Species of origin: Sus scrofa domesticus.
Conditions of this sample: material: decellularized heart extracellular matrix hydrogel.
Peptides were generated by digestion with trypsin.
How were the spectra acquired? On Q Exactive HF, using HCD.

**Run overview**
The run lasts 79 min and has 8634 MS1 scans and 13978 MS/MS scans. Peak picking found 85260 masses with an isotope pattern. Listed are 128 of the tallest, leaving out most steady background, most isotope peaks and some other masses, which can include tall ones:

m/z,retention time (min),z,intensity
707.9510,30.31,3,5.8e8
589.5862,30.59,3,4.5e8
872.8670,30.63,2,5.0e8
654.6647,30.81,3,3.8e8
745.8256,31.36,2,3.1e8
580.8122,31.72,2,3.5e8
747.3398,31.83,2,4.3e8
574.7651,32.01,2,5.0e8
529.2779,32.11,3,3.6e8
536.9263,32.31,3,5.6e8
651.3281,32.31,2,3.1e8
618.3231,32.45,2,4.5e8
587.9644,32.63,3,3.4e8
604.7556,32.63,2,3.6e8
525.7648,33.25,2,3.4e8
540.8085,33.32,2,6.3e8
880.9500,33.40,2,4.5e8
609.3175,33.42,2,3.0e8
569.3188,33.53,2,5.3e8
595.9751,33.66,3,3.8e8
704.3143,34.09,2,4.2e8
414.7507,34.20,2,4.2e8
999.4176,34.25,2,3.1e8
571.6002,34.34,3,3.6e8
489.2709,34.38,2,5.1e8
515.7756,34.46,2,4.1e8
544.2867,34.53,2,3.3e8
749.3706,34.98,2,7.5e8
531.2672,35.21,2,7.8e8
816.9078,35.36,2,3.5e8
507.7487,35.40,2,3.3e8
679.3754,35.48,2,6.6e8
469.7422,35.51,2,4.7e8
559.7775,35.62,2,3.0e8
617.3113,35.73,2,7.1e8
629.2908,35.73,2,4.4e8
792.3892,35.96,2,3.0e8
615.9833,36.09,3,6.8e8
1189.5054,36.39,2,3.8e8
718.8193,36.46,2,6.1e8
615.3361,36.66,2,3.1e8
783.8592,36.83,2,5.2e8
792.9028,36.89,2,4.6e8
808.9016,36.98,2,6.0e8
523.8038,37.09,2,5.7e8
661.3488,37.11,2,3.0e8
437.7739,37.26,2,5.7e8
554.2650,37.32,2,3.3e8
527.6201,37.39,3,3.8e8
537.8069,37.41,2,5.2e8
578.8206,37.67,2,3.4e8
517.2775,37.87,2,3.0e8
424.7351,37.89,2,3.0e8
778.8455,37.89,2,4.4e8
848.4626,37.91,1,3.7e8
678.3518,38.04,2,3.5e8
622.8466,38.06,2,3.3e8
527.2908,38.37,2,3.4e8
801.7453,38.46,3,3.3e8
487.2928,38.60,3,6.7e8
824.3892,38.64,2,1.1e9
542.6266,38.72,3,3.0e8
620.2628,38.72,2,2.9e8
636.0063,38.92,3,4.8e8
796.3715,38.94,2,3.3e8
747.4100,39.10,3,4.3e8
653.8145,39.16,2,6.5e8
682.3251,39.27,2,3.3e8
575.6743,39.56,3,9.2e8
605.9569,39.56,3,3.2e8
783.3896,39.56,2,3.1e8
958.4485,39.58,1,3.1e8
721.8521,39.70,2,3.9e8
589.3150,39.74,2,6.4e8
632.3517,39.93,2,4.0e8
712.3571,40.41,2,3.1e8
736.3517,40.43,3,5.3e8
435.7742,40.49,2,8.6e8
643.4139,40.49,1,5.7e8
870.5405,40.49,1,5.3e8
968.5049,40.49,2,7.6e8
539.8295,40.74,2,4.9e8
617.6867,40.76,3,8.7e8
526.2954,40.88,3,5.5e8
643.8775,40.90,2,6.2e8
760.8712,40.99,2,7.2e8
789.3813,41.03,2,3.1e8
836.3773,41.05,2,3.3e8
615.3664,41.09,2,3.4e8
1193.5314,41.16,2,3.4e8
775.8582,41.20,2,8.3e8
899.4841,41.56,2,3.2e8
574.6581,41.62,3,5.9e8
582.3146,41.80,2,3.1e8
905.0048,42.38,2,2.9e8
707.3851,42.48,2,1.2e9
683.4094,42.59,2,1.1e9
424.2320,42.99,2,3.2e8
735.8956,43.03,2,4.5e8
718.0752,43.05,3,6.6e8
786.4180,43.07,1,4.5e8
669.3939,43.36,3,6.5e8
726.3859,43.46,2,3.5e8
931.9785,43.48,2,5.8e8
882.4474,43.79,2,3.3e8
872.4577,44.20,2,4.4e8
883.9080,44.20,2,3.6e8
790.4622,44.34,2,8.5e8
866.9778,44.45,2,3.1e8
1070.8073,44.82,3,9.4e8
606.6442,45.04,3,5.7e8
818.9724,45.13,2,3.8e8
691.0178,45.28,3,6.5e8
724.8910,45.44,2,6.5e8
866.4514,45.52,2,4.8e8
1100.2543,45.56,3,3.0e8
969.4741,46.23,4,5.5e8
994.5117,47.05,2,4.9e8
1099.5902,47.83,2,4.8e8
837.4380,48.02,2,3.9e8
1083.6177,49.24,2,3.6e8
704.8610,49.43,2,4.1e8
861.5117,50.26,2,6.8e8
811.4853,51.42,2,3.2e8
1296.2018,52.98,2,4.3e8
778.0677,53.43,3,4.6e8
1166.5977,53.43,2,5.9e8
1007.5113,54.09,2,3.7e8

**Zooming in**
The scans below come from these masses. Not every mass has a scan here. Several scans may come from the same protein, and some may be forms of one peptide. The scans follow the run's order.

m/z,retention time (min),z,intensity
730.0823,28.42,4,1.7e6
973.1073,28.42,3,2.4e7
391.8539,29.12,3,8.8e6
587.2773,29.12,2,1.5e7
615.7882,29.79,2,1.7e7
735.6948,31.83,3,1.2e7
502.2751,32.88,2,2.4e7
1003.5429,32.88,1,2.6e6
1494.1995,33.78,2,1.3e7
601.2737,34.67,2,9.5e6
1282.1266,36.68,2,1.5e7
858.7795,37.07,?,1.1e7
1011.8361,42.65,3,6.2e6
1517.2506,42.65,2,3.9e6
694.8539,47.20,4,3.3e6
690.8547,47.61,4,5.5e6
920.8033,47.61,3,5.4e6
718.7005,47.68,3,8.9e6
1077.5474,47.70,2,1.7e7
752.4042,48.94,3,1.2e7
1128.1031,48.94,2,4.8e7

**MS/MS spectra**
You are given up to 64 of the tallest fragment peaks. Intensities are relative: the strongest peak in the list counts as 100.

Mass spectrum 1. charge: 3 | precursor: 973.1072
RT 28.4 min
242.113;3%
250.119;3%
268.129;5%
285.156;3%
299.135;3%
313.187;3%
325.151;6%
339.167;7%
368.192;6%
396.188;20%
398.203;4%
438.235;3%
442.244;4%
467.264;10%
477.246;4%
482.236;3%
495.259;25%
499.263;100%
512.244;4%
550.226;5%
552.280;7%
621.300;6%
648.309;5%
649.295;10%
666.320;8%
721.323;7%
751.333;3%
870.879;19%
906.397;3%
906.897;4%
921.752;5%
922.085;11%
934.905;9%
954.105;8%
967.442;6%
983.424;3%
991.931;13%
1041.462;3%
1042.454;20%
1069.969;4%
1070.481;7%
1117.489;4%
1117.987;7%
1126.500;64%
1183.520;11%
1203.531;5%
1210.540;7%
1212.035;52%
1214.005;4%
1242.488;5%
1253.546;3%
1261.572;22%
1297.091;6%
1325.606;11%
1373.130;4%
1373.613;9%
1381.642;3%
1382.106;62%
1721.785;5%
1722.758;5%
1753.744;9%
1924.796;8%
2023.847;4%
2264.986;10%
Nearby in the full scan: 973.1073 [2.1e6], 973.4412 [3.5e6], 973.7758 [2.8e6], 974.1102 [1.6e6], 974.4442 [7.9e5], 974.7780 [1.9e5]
Fragment annotation: y4 (442.244); y5 +G (499.263); y11 (1042.454); y15 2+ (721.323); y18 2+ +P(ox)GE (870.879); y19 2+ +A (906.397); y20 2+ +G (934.905); y21 2+ +N (991.931); y22 2+ +V (1041.462); y23 2+ +G (1069.969); y24 2+ +P(ox) (1126.500); y25 2+ +N (1183.520); y26 2+ +G (1212.035); y27 2+ +V (1261.572); y28 2+ +A (1297.091); y29 2+ +G (1325.606); y30 2+ +P(ox) (1382.106); y30 3+ (921.752); y31 3+ +P (954.105); b3 +GPP(ox) (268.129); b4 +G (325.151); b5 +A (396.188); b6 +V (495.259); b7 +G (552.280); b8 +N (666.320); y5-NH3 (482.236); y6-NH3 2+ (299.135); y18-H2O (1722.758); y21-NH3 2+ (983.424); y24-H2O 2+ (1117.489); y24-NH3 2+ (1117.987); y26-NH3 2+ (1203.531); y30-H2O 2+ (1373.130); y30-NH3 2+ (1373.613); b3-H2O (250.119); b6-H2O (477.246); b8-H2O (648.309); b8-NH3 (649.295); a5 (368.192); a6 (467.264); prec-NH3 3+ (967.442); internal-P(ox)GA (242.113); internal-GAVG (285.156); internal-PP(ox)GA (339.167); internal-P(ox)GAVG (398.203); internal-PP(ox)GAV (438.235); internal-P(ox)GAVGN (512.244); y19 2+ isotope (906.897); y30 3+ isotope (922.085)
Peptide call: GPP(ox)GAVGNP(ox)GVNGAP(ox)GEAGRDGNP(ox)GSDGPP(ox)GR
Match confidence: 70%
Lower-ranked matches: another sequence or form (confidence 30%)

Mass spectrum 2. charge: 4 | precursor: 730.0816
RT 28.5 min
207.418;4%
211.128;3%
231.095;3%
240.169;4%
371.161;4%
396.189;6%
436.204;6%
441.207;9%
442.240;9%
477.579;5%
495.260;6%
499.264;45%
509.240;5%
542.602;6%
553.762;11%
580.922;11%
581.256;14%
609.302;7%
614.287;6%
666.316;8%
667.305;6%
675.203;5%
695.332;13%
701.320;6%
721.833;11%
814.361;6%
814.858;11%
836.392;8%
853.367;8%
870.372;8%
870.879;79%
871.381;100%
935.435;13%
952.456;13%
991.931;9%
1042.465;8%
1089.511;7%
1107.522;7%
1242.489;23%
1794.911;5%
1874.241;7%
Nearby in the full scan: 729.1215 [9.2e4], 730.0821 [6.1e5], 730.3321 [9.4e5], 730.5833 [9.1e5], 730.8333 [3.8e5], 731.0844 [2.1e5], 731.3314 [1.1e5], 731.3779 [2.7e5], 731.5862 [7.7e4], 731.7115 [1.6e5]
Fragment annotation: y4 (442.240); y5 +G (499.264); y6 +D (614.287); y7 +S (701.320); y9 +P(ox)G (871.381); y9 2+ (436.204); y11 +GN (1042.465); y17 2+ (814.361); y18 2+ +P(ox) (870.879); y18 3+ (580.922); y21 2+ +NGA (991.931); b5 (396.189); b6 +V (495.260); b8 +GN (666.316); b10 +P(ox)G (836.392); y8-NH3 2+ (371.161); y9-H2O (853.367); b13-NH3 (1089.511); internal-P(ox)GVNG (441.207); y18 3+ isotope (581.256); y17 2+ isotope (814.858)
Peptide call: GPP(ox)GAVGNP(ox)GVNGAP(ox)GEAGRDGNP(ox)GSDGPP(ox)GR
Match confidence: 35%
Lower-ranked matches: another sequence or form (confidence 65%)

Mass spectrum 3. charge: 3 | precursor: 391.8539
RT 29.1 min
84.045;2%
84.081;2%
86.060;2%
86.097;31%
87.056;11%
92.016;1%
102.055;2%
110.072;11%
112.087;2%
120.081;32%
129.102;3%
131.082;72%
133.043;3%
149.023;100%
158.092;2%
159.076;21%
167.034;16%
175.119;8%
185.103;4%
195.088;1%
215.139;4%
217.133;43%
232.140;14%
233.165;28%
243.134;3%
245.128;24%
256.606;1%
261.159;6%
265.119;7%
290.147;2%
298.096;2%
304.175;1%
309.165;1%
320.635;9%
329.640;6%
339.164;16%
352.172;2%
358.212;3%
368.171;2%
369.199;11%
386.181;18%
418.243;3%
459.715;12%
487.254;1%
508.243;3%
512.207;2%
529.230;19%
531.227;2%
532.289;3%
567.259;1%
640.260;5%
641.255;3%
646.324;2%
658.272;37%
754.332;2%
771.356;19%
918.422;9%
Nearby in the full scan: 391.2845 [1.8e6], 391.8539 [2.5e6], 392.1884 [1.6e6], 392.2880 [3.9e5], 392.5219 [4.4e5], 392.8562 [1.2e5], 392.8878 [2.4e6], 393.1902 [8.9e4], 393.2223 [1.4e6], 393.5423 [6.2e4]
Fragment annotation: y1 +R (175.119); y2 +G (232.140); y3 +H (369.199); y3 2+ (185.103); y4 +C(cam) (529.230); y4 2+ (265.119); y5 +E (658.272); y5 2+ (329.640); y6 +I (771.356); y6 2+ (386.181); y7 +F (918.422); y7 2+ (459.715); y8 2+ +P (508.243); y8 3+ (339.164); b2 +SA (159.076); y1-NH3 (158.092); y3-NH3 (352.172); y4-NH3 (512.207); y4-NH3 2+ (256.606); y5-H2O (640.260); y5-H2O 2+ (320.635); y6-NH3 (754.332); a2 (131.082); internal-HG (195.088); internal-IE-CO (215.139); internal-PF-CO (217.133); internal-FI-CO (233.165); internal-IE (243.134); internal-PF (245.128); internal-FI (261.159); internal-C(cam)H (298.096); internal-PFI (358.212); internal-PFIE (487.254); imm. E-H2O (84.045); imm. L/I (86.097); imm. E (102.055); imm. H (110.072); imm. R-NH3 (112.087); imm. F (120.081); imm. C(cam) (133.043)
Peptide call: SAPFIEC(cam)HGR
Match confidence: 98%

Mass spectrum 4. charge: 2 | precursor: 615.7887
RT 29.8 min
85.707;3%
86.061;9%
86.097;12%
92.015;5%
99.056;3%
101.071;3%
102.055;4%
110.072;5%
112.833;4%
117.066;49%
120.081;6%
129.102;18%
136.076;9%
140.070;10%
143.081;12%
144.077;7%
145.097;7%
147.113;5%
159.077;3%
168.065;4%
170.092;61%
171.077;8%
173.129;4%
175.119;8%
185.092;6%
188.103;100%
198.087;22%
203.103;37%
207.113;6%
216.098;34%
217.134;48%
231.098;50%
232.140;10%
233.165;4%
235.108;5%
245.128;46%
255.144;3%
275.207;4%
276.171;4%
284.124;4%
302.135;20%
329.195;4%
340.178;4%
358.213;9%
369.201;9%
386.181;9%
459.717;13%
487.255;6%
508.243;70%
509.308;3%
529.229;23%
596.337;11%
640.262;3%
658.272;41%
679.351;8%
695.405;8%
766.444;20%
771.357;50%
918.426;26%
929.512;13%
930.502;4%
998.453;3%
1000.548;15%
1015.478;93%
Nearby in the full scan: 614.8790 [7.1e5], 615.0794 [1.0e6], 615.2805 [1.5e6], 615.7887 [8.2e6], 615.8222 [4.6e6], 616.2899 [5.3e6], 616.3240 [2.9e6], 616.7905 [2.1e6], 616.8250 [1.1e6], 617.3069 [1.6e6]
Compared with scan 3, this peptide measures about 57.02 Da heavier. The peaks in common include scan 3's y3, y4, y5, y6, y6 2+, y7, y7 2+ and y8 2+. Moved by the same mass: scan 3's b2 to 216.098.
Fragment annotation: y1 +R (175.119); y2 +G (232.140); y3 +H (369.201); y4 +C(cam) (529.229); y5 +E (658.272); y6 +I (771.357); y6 2+ (386.181); y7 +F (918.426); y7 2+ (459.717); y8 +P (1015.478); y8 2+ (508.243); b2 +(cam)-SA (216.098); y5-H2O (640.262); y8-NH3 (998.453); b2-H2O (198.087); a1 (117.066); a2 (188.103); internal-PF-CO (217.134); internal-PF (245.128); internal-PFI (358.213); internal-PFIE (487.255); imm. L/I (86.097); imm. E (102.055); imm. H (110.072); imm. F (120.081)
Peptide call: (cam)-SAPFIEC(cam)HGR
Match confidence: 65%
Lower-ranked matches: another sequence or form (confidence 35%)

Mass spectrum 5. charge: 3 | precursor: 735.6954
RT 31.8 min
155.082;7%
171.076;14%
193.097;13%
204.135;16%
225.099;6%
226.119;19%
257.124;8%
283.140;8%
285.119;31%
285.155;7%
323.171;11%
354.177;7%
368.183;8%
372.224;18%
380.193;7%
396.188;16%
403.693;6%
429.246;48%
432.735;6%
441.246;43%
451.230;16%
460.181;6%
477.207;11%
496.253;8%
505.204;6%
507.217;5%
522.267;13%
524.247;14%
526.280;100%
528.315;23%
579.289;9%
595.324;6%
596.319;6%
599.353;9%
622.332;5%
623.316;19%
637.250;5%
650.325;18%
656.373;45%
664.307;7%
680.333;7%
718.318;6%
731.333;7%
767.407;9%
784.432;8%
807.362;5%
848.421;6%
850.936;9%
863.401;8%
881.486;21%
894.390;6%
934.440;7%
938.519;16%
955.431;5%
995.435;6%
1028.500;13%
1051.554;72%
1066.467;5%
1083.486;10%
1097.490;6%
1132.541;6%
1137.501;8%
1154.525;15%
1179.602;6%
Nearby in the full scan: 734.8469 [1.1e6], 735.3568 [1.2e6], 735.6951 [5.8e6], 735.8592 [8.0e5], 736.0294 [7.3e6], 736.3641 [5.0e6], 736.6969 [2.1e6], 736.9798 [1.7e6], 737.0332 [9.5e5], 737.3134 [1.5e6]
Fragment annotation: y2 +GK (204.135); y4 +PA (372.224); y5 +G (429.246); y6 +V (528.315); y7 +A (599.353); y8 +G (656.373); y9 +Q (784.432); y10 +P (881.486); y10 2+ (441.246); y12 +P(ox)G (1051.554); y12 2+ (526.280); y14 +GA (1179.602); y21 2+ (850.936); b5 (505.204); b11 (955.431); b13 +AG (1083.486); b14 +A (1154.525); y9-NH3 (767.407); y10-NH3 2+ (432.735); b13-NH3 (1066.467); b14-NH3 (1137.501); a2 (193.097); a5 (477.207); internal-PG (155.082); internal-P(ox)G (171.076); internal-PQ (226.119); internal-QGA (257.124); internal-GPQ (283.140); internal-P(ox)GN (285.119); internal-GAVG (285.155); internal-PGPA (323.171); internal-PQGA (354.177); internal-PGPAG (380.193); internal-P(ox)GPQ (396.188); internal-PGPAGA (451.230); internal-P(ox)GPQGA (524.247)
Peptide call: GYP(ox)GNPGPAGAAGAP(ox)GPQGAVGPAGK
Match confidence: 70%
Lower-ranked matches: another sequence or form (confidence 30%)

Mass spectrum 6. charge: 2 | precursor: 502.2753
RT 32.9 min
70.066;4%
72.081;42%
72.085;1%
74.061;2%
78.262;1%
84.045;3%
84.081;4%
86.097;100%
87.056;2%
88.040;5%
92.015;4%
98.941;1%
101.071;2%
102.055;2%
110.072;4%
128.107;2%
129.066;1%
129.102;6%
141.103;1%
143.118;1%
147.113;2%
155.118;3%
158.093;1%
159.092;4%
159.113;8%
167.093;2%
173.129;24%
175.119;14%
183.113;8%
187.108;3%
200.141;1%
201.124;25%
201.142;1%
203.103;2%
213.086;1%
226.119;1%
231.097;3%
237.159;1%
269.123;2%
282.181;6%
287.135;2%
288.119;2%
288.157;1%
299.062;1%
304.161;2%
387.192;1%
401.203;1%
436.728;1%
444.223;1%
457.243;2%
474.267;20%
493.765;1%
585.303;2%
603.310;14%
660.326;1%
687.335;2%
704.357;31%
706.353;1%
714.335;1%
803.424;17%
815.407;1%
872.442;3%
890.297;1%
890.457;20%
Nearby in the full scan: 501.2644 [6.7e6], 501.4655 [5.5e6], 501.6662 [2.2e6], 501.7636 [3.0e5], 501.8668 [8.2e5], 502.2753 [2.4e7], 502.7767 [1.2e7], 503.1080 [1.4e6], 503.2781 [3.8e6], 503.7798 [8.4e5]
Fragment annotation: y1 +R (175.119); y2 +E (304.161); y4 +GI (474.267); y5 +E (603.310); y6 +T (704.357); y7 +V (803.424); y8 +S (890.457); b2 +IS (201.124); y1-NH3 (158.093); y2-NH3 (287.135); y4-NH3 (457.243); y5-H2O (585.303); y6-NH3 (687.335); y8-H2O (872.442); y8-H2O 2+ (436.728); b2-H2O (183.113); b3-H2O (282.181); a2 (173.129); prec-NH3 2+ (493.765); internal-SV-CO (159.113); internal-SV (187.108); internal-TE-CO (203.103); internal-TE-H2O (213.086); internal-TE (231.097); internal-TEG (288.119); internal-SVT (288.157); internal-TEGI (401.203); imm. V (72.081); imm. T (74.061); imm. E-H2O (84.045); imm. L/I (86.097); imm. E (102.055)
Peptide call: ISVTEGIER
Match confidence: 99%

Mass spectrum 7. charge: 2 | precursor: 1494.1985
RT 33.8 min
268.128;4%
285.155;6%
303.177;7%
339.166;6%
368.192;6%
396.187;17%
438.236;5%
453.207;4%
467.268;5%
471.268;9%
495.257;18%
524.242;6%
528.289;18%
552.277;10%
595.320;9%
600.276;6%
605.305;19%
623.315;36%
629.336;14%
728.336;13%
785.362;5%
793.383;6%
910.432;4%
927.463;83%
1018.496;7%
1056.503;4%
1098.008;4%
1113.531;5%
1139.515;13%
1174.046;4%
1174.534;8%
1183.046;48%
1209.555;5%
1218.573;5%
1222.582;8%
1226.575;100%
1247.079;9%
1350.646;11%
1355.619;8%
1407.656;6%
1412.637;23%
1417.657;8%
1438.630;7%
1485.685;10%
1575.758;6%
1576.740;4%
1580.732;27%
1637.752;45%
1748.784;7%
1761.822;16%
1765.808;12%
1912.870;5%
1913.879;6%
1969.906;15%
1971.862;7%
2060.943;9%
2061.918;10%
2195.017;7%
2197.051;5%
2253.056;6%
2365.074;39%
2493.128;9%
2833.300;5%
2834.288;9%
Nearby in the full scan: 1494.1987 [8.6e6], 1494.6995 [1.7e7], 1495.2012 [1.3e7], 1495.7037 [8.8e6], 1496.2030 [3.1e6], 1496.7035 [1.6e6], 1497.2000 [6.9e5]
Fragment annotation: y3 +GAR (303.177); y5 +PA (471.268); y6 +G (528.289); y7 +T (629.336); y10 +P(ox)GQ (927.463); y11 +E (1056.503); y12 +G (1113.531); y13 +P(ox) (1226.575); y14 +E (1355.619); y15 +G (1412.637); y17 +PA (1580.732); y18 +G (1637.752); y19 +Q (1765.808); y20 +F (1912.870); y21 +G (1969.906); y23 +PQ (2195.017); y23 2+ (1098.008); y25 +P(ox)G (2365.074); y25 2+ (1183.046); y26 2+ +A (1218.573); y27 +G (2493.128); y27 2+ (1247.079); y31 (2833.300); b3 +GPP(ox) (268.128); b5 +GA (396.187); b6 +V (495.257); b7 +G (552.277); b8 +A (623.315); b10 +P(ox)G (793.383); b12 +PQ (1018.496); b14 +GF (1222.582); b15 +Q (1350.646); b16 +G (1407.656); b18 +PA (1575.758); b20 +GE (1761.822); b23 +P(ox)GE (2060.943); y10-NH3 (910.432); y13-NH3 (1209.555); y19-NH3 (1748.784); y25-H2O 2+ (1174.046); y25-NH3 2+ (1174.534); b8-H2O (605.305); b22-H2O (1913.879); a5 (368.192); a8 (595.320); prec-NH3 2+ (1485.685); internal-GAVG (285.155); internal-PP(ox)GA (339.166); internal-PP(ox)GAV (438.236); internal-P(ox)GPQG (453.207); internal-P(ox)GPQGF (600.276); y31 isotope (2834.288)
Peptide call: GPP(ox)GAVGAP(ox)GPQGFQGPAGEP(ox)GEP(ox)GQTGPAGAR
Match confidence: 70%
Lower-ranked matches: another sequence or form (confidence 30%)

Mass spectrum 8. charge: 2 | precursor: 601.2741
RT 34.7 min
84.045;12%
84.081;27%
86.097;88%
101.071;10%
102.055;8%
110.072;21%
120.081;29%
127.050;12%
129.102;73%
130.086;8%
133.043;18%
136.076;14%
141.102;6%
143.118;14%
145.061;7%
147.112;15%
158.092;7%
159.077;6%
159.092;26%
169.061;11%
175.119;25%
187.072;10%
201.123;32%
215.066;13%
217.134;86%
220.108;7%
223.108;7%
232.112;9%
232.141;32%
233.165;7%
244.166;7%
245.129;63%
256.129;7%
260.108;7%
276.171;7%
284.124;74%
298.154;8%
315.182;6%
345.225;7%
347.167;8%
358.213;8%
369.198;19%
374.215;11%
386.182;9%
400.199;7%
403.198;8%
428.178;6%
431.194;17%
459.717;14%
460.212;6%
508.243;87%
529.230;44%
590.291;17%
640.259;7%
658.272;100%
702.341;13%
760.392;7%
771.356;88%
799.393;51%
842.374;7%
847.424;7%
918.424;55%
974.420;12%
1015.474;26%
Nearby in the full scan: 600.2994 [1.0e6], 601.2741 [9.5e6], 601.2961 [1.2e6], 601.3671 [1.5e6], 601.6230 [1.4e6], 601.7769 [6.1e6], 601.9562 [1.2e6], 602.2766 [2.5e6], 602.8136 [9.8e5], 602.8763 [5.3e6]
Compared with scan 3, this peptide measures about 27.99 Da heavier. Recurring here: scan 3's y3, y4, y5, y6, y6 2+, y7, y7 2+ and y8 2+. Moved by the same mass: scan 3's b2 to 187.072.
Fragment annotation: y1 +R (175.119); y2 +G (232.141); y3 +H (369.198); y4 +C(cam) (529.230); y5 +E (658.272); y6 +I (771.356); y6 2+ (386.182); y7 +F (918.424); y7 2+ (459.717); y8 +P (1015.474); y8 2+ (508.243); b2 +(fo)-SA (187.072); b3 +P (284.124); b4 +F (431.194); y1-NH3 (158.092); y5-H2O (640.259); b2-H2O (169.061); a2 (159.077); a3 (256.129); a4 (403.198); internal-PF-CO (217.134); internal-PF (245.129); internal-PFI (358.213); imm. E-H2O (84.045); imm. L/I (86.097); imm. E (102.055); imm. H (110.072); imm. F (120.081); imm. C(cam) (133.043)
Peptide call: (fo)-SAPFIEC(cam)HGR
Match confidence: 65%
Lower-ranked matches: S(fo)APFIEC(cam)HGR (confidence 20%)
Positional isomers that this scan does not fully resolve.

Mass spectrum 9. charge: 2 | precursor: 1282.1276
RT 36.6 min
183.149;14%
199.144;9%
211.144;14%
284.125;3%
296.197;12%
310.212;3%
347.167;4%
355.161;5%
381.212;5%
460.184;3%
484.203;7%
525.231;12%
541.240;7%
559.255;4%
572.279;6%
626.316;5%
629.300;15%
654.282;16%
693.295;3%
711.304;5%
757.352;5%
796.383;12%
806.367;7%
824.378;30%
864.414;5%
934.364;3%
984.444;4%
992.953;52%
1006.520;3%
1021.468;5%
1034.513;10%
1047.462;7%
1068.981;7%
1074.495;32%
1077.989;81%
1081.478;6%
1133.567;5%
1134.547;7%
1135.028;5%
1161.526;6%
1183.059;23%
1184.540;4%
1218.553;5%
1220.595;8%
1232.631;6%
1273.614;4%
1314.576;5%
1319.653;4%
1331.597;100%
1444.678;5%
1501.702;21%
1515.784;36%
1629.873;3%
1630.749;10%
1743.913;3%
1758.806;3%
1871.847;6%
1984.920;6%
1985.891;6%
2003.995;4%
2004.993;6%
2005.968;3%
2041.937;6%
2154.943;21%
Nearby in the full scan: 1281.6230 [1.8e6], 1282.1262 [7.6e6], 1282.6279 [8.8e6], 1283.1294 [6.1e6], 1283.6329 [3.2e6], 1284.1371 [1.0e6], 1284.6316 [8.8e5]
Fragment annotation: y3 +GDR (347.167); y5 +PQ (572.279); y6 +G (629.300); y7 +Q (757.352); y10 +P(ox)GF (1074.495); y11 +S (1161.526); y12 +G (1218.553); y13 +P(ox) (1331.597); y14 +L (1444.678); y15 +G (1501.702); y16 +E (1630.749); y18 +GA (1758.806); y19 +P(ox) (1871.847); y20 +P(ox) (1984.920); y20 2+ (992.953); y21 +G (2041.937); y21 2+ (1021.468); y22 2+ +P(ox) (1077.989); y24 2+ +PL (1183.059); b2 +VV (199.144); b3 +P (296.197); y13-NH3 (1314.576); y20-NH3 2+ (984.444); y22-H2O 2+ (1068.981); prec-NH3 2+ (1273.614); internal-PL-CO (183.149); internal-PL (211.144); internal-P(ox)GP(ox) (284.125); internal-VPL (310.212); internal-P(ox)P(ox)GA (355.161); internal-PLP(ox)G (381.212); internal-P(ox)P(ox)GAE (484.203); internal-P(ox)GP(ox)P(ox)GA (525.231)
Peptide call: VVPLP(ox)GP(ox)P(ox)GAEGLP(ox)GSP(ox)GFQGPQGDR
Match confidence: 75%
Lower-ranked matches: another sequence or form (confidence 25%)

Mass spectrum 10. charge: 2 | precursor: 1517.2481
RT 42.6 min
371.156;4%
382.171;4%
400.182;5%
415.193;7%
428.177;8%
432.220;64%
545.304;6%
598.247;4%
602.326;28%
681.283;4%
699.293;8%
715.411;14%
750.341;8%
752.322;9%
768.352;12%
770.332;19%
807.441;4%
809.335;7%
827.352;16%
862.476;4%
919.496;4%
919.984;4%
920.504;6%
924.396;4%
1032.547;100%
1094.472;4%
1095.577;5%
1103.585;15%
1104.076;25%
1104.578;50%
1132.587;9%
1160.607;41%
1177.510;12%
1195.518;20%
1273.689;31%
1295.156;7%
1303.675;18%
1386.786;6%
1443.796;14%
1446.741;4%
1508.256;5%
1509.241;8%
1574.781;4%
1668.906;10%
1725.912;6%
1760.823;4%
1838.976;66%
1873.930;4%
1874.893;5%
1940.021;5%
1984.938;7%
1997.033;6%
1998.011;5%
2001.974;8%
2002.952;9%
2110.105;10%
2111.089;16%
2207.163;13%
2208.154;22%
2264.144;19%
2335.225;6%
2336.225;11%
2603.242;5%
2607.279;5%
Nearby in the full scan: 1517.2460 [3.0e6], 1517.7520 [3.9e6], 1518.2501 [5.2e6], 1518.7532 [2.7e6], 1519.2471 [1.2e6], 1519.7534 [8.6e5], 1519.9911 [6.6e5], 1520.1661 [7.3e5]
Fragment annotation: y4 (432.220); y5 +L (545.304); y6 +G (602.326); y7 +L (715.411); y8 +F (862.476); y9 +G (919.496); y10 +P(ox) (1032.547); y11 +A (1103.585); y12 +G (1160.607); y13 +L (1273.689); y14 +I (1386.786); y15 +G (1443.796); y17 +PQ (1668.906); y18 +G (1725.912); y19 +P(ox) (1838.976); y19 2+ (919.984); y20 +T (1940.021); y21 +G (1997.033); y22 +P(ox) (2110.105); y23 +P (2207.163); y23 2+ (1104.076); y24 +G (2264.144); y24 2+ (1132.587); y25 +A (2335.225); y28 2+ +P(ox)GT (1303.675); b5 (428.177); b7 +P(ox)G (598.247); b8 +T (699.293); b9 +A (770.332); b10 +G (827.352); b11 +P (924.396); b13 +P(ox)G (1094.472); b14 +T (1195.518); b20 (1760.823); b23 +LGA (2001.974); y4-NH3 (415.193); y23-NH3 2+ (1095.577); y28-NH3 2+ (1295.156); b8-H2O (681.283); b9-H2O (752.322); b10-H2O (809.335); b14-H2O (1177.510); b23-NH3 (1984.938); a5 (400.182); prec-H2O 2+ (1508.256); internal-PSGE (371.156); y23 2+ isotope (1104.578); y23 isotope (2208.154); y25 isotope (2336.225)
Peptide call: GPSGEP(ox)GTAGPP(ox)GTP(ox)GPQGILGAP(ox)GFLGLP(ox)GSR
Match confidence: 70%
Lower-ranked matches: another sequence or form (confidence 30%)

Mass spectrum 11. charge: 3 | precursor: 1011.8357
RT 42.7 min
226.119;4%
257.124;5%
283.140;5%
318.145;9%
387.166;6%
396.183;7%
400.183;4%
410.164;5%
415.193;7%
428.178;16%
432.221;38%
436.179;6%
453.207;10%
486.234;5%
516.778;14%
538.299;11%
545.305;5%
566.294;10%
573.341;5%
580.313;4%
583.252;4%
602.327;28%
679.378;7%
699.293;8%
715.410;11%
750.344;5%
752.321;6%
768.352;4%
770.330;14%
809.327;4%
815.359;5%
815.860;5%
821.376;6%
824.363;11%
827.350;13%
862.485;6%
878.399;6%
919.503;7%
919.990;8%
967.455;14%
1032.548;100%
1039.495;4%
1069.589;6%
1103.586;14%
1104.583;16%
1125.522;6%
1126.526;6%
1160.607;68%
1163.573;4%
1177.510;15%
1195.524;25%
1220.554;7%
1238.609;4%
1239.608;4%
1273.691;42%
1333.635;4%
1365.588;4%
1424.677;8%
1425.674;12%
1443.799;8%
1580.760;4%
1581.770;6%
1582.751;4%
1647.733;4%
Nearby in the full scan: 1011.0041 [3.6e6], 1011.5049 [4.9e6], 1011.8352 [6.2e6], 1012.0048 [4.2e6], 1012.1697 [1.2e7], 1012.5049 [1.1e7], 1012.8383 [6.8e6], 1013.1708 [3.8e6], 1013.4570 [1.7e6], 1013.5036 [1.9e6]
Fragment annotation: y4 (432.221); y5 +L (545.305); y6 +G (602.327); y7 +L (715.410); y8 +F (862.485); y9 +G (919.503); y10 +P(ox) (1032.548); y10 2+ (516.778); y11 +A (1103.586); y12 +G (1160.607); y13 +L (1273.691); y15 +GI (1443.799); y19 2+ (919.990); b5 (428.178); b8 +P(ox)GT (699.293); b9 +A (770.330); b10 +G (827.350); b14 (1195.524); b16 +P(ox)G (1365.588); b19 +PQG (1647.733); y4-NH3 (415.193); b5-H2O (410.164); b9-H2O (752.321); b14-H2O (1177.510); a5 (400.183); internal-PQ (226.119); internal-GPQ (283.140); internal-P(ox)GF (318.145); internal-P(ox)GPQG (453.207); internal-P(ox)GPQGI (566.294); y11 isotope (1104.583)
Peptide call: GPSGEP(ox)GTAGPP(ox)GTP(ox)GPQGILGAP(ox)GFLGLP(ox)GSR
Match confidence: 70%
Lower-ranked matches: another sequence or form (confidence 30%)

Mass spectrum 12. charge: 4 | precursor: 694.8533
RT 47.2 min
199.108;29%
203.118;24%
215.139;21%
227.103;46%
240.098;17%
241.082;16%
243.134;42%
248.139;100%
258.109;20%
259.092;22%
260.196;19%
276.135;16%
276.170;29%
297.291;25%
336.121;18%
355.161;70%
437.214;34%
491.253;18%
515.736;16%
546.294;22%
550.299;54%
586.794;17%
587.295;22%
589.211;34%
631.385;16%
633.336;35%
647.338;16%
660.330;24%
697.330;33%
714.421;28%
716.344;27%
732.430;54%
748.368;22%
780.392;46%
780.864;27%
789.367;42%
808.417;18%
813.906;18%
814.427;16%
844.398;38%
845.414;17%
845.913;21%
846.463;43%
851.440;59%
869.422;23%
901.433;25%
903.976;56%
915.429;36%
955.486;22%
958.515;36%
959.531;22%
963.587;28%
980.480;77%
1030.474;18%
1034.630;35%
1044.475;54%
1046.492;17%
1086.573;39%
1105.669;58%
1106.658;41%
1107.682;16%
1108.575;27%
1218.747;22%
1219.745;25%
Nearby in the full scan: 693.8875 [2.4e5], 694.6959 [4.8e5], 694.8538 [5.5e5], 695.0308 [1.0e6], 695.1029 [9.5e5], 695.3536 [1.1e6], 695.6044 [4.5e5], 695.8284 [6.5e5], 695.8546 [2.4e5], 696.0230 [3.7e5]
Fragment annotation: y3 +FDR (437.214); y4 +L (550.299); y5 +M(ox) (697.330); y6 +F (844.398); y7 +A (915.429); y8 +E (1044.475); y9 2+ +K (586.794); y10 2+ +F (660.330); y12 2+ +EE (789.367); y13 2+ +I (845.913); b5 (631.385); b6 +T (732.430); b8 +PE (958.515); b9 +Q (1086.573); y5-CH4SO (633.336); y7-CH4SO (851.440); y8-CH4SO (980.480); y9-CH4SO (1108.575); y11-NH3 2+ (716.344); y12-NH3 2+ (780.864); y13-CH4SO 2+ (813.906); y14-NH3 2+ (901.433); b6-H2O (714.421); internal-PEQ (355.161); internal-IEFT (491.253); y9 2+ isotope (587.295)
Peptide call: IKIEFTPEQIEEFKEAFM(ox)LFDR
Match confidence: 99%

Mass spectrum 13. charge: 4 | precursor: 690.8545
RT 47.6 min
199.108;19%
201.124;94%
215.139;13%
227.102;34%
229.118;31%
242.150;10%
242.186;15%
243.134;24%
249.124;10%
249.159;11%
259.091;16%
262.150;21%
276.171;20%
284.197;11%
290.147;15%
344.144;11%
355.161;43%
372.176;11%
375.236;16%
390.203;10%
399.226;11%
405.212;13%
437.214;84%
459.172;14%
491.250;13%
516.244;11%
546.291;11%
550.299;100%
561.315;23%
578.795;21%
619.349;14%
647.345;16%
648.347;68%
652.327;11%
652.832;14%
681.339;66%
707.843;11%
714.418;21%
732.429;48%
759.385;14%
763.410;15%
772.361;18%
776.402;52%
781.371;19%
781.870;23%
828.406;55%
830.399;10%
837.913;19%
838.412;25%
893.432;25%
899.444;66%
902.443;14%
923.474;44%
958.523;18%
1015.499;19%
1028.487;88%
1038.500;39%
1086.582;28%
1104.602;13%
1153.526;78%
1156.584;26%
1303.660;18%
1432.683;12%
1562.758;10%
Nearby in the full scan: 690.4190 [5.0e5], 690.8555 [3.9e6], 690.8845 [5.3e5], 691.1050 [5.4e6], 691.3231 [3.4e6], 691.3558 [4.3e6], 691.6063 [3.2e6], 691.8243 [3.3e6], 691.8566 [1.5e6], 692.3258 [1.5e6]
Relative to scan 12, this peptide measures about 16.00 Da lighter. Shared peaks include that scan's b6, b8, b9, y3 and y4. Moved by the same mass, divided by the ion's charge: that scan's y5 to 681.339, y6 to 828.406, y7 to 899.444, y8 to 1028.487, y9 2+ to 578.795.
Fragment annotation: y2 +DR (290.147); y3 +F (437.214); y4 +L (550.299); y5 +M (681.339); y6 +F (828.406); y7 +A (899.444); y8 +E (1028.487); y9 +K (1156.584); y9 2+ (578.795); y10 +F (1303.660); y10 2+ (652.327); y11 +E (1432.683); y12 2+ +E (781.371); y13 2+ +I (837.913); b2 +IK (242.186); b6 (732.429); b8 +PE (958.523); b9 +Q (1086.582); y11-H2O 2+ (707.843); y12-H2O 2+ (772.361); y14-NH3 2+ (893.432); b6-H2O (714.418); internal-TP (199.108); internal-IE-CO (215.139); internal-PE (227.102); internal-QI (242.150); internal-IE (243.134); internal-FT (249.124); internal-EE (259.091); internal-FK (276.171); internal-PEQ (355.161); internal-IEE (372.176); internal-IEF (390.203); internal-EFK (405.212); internal-IEFT (491.250); y10 2+ isotope (652.832); y12 2+ isotope (781.870); y13 2+ isotope (838.412)
Peptide call: IKIEFTPEQIEEFKEAFMLFDR
Match confidence: 99%
Further peaks fit a co-eluting peptide: DLDDFQSWLSR/2 at m/z 691.32, with b2 (229.118); y2 (262.150); b3 (344.144); y3 (375.236); b4 (459.172); y4 (561.315); y5 (648.347); y6 (776.402); y7 (923.474); y8 (1038.500); y9 (1153.526)

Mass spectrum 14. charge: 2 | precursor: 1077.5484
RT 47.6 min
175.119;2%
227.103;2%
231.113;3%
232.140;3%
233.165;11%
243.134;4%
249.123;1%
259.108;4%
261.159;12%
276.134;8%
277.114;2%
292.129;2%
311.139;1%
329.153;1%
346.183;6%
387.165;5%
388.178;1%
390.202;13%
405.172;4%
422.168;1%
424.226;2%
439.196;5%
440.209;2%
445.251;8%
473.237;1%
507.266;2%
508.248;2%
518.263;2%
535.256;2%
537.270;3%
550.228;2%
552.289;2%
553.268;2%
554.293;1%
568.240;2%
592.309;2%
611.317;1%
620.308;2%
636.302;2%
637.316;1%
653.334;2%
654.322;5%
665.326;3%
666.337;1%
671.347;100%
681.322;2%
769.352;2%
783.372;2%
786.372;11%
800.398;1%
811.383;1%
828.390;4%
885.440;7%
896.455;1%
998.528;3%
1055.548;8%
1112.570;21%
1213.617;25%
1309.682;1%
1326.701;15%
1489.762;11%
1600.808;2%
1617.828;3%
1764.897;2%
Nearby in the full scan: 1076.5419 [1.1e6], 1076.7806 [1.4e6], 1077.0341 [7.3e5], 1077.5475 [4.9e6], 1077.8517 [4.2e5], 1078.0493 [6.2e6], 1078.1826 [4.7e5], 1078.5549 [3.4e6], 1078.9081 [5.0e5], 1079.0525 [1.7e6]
Fragment annotation: y1 +R (175.119); y2 +G (232.140); y3 +N (346.183); y4 +V (445.251); y6 +PE (671.347); y7 +D (786.372); y8 +V (885.440); y9 +L (998.528); y10 +G (1055.548); y11 +G (1112.570); y12 +T (1213.617); y13 +L (1326.701); y14 +Y (1489.762); y15 +Q (1617.828); y16 +F (1764.897); b2 +FL (261.159); b3 +E (390.202); b4 +F (537.270); b5 +Q (665.326); b6 +Y (828.390); y3-NH3 (329.153); y6-H2O (653.334); y6-NH3 (654.322); y7-NH3 (769.352); y13-NH3 (1309.682); y15-NH3 (1600.808); a2 (233.165); a6 (800.398); internal-PE (227.103); internal-LE (243.134); internal-FQ (276.134); internal-QY (292.129); internal-FQY (439.196); internal-LEFQ (518.263); internal-EFQY (568.240)
Peptide call: FLEFQYLTGGLVDPEVNGR
Match confidence: 99%

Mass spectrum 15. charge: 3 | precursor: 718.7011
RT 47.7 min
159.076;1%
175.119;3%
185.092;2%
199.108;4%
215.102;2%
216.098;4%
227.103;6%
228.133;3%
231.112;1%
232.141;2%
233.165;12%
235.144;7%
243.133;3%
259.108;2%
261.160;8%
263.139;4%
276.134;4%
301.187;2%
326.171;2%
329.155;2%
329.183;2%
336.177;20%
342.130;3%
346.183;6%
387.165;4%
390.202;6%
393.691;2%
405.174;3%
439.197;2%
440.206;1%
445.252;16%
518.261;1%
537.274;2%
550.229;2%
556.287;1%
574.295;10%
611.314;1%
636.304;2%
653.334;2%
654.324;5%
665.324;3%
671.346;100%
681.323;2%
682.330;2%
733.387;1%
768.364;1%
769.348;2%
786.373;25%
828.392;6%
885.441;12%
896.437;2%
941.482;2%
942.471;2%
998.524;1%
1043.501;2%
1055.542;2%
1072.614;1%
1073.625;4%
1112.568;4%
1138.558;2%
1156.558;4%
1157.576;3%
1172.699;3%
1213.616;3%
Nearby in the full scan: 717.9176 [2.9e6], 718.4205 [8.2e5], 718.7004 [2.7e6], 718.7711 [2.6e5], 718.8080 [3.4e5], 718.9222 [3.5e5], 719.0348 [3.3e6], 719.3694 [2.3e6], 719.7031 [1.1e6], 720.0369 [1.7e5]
The same neutral mass as scan 14, at another charge and at about the same time. The peaks in common include that scan's y4, y6, y7, y8, y9, y10, y11 and y12.
Fragment annotation: y1 +R (175.119); y2 +G (232.141); y3 +N (346.183); y4 +V (445.252); y5 +E (574.295); y6 +P (671.346); y6 2+ (336.177); y7 +D (786.373); y7 2+ (393.691); y8 +V (885.441); y9 +L (998.524); y10 +G (1055.542); y11 +G (1112.568); y12 +T (1213.616); b2 +FL (261.160); b3 +E (390.202); b4 +F (537.274); b5 +Q (665.324); b6 +Y (828.392); b7 +L (941.482); b10 +TGG (1156.558); y3-NH3 (329.155); y5-H2O (556.287); y6-H2O (653.334); y6-NH3 (654.324); y7-H2O (768.364); y7-NH3 (769.348); b10-H2O (1138.558); a2 (233.165); internal-TG (159.076); internal-PE-CO (199.108); internal-VD (215.102); internal-TGG (216.098); internal-PE (227.103); internal-GGL (228.133); internal-LE (243.133); internal-FQ (276.134); internal-PEV (326.171); internal-LTGG (329.183); internal-DPE (342.130); internal-EFQ-H2O (387.165); internal-EFQ (405.174); internal-FQY (439.197); internal-LEFQ (518.261)
Peptide call: FLEFQYLTGGLVDPEVNGR
Match confidence: 99%

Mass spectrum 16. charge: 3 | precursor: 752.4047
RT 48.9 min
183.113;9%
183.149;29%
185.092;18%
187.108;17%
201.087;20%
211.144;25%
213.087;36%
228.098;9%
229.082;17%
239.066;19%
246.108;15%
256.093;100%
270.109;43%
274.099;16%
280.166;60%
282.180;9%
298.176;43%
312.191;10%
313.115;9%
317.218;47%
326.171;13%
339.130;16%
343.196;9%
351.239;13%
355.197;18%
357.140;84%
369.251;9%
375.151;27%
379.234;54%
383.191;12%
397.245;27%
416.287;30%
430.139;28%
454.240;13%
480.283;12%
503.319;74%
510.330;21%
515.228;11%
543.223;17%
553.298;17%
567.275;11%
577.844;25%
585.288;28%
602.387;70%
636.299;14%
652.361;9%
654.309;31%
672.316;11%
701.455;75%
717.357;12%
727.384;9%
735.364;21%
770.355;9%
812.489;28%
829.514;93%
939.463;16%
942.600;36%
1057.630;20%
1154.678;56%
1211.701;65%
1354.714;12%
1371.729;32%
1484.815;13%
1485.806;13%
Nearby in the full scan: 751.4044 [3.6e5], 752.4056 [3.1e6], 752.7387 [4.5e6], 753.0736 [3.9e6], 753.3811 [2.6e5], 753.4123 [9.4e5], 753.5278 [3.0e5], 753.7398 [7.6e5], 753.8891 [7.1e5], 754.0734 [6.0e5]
Fragment annotation: y5 (602.387); y7 +LN (829.514); y8 +L (942.600); y9 +D (1057.630); b2 +IP (211.144); b3 +S (298.176); y7-NH3 (812.489); b3-H2O (280.166); a2 (183.149); internal-LTQ (343.196)
Peptide call: IPSDTRGSVNNGDLLNLTQLK
Match confidence: 90%

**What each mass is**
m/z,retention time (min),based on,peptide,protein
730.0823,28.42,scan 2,GPP(ox)GAVGNP(ox)GVNGAP(ox)GEAGRDGNP(ox)GSDGPP(ox)GR (only a guess),"COL1A2, if the peptide is right"
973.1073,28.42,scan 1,GPP(ox)GAVGNP(ox)GVNGAP(ox)GEAGRDGNP(ox)GSDGPP(ox)GR (uncertain),"COL1A2, if the peptide is right"
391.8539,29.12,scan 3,SAPFIEC(cam)HGR,COL4A1
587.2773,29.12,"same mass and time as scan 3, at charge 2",SAPFIEC(cam)HGR,COL4A1
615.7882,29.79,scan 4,(cam)-SAPFIEC(cam)HGR (uncertain),"COL4A1, if the peptide is right"
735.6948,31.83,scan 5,GYP(ox)GNPGPAGAAGAP(ox)GPQGAVGPAGK (uncertain),"COL1A2, if the peptide is right"
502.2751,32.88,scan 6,ISVTEGIER,DSP
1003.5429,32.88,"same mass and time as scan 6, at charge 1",ISVTEGIER,DSP
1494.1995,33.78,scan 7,GPP(ox)GAVGAP(ox)GPQGFQGPAGEP(ox)GEP(ox)GQTGPAGAR (uncertain),"COL1A2, if the peptide is right"
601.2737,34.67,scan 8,(fo)-SAPFIEC(cam)HGR (site uncertain),COL4A1
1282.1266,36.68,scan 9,VVPLP(ox)GP(ox)P(ox)GAEGLP(ox)GSP(ox)GFQGPQGDR (uncertain),"COL4A1, if the peptide is right"
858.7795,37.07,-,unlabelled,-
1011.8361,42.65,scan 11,GPSGEP(ox)GTAGPP(ox)GTP(ox)GPQGILGAP(ox)GFLGLP(ox)GSR (uncertain),"COL1A2, if the peptide is right"
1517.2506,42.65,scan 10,GPSGEP(ox)GTAGPP(ox)GTP(ox)GPQGILGAP(ox)GFLGLP(ox)GSR (uncertain),"COL1A2, if the peptide is right"
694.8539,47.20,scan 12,IKIEFTPEQIEEFKEAFM(ox)LFDR,MYL3
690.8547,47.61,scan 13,IKIEFTPEQIEEFKEAFMLFDR,MYL3
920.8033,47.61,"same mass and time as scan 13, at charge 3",IKIEFTPEQIEEFKEAFMLFDR,MYL3
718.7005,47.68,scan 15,FLEFQYLTGGLVDPEVNGR,DSP
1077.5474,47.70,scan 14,FLEFQYLTGGLVDPEVNGR,DSP
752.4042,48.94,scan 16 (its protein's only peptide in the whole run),IPSDTRGSVNNGDLLNLTQLK,Testis expressed sequence 15 domain-containing protein (A0A8D0YBM9) (rests on one peptide)
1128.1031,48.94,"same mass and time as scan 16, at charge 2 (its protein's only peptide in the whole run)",IPSDTRGSVNNGDLLNLTQLK,Testis expressed sequence 15 domain-containing protein (A0A8D0YBM9) (rests on one peptide)

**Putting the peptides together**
- Scans 6, 14 and 15: 2 peptides of Desmoplakin (DSP, A0A8D1A3U5). These scans cover residues 2643-2651 and 2738-2756 of its 2883 residues.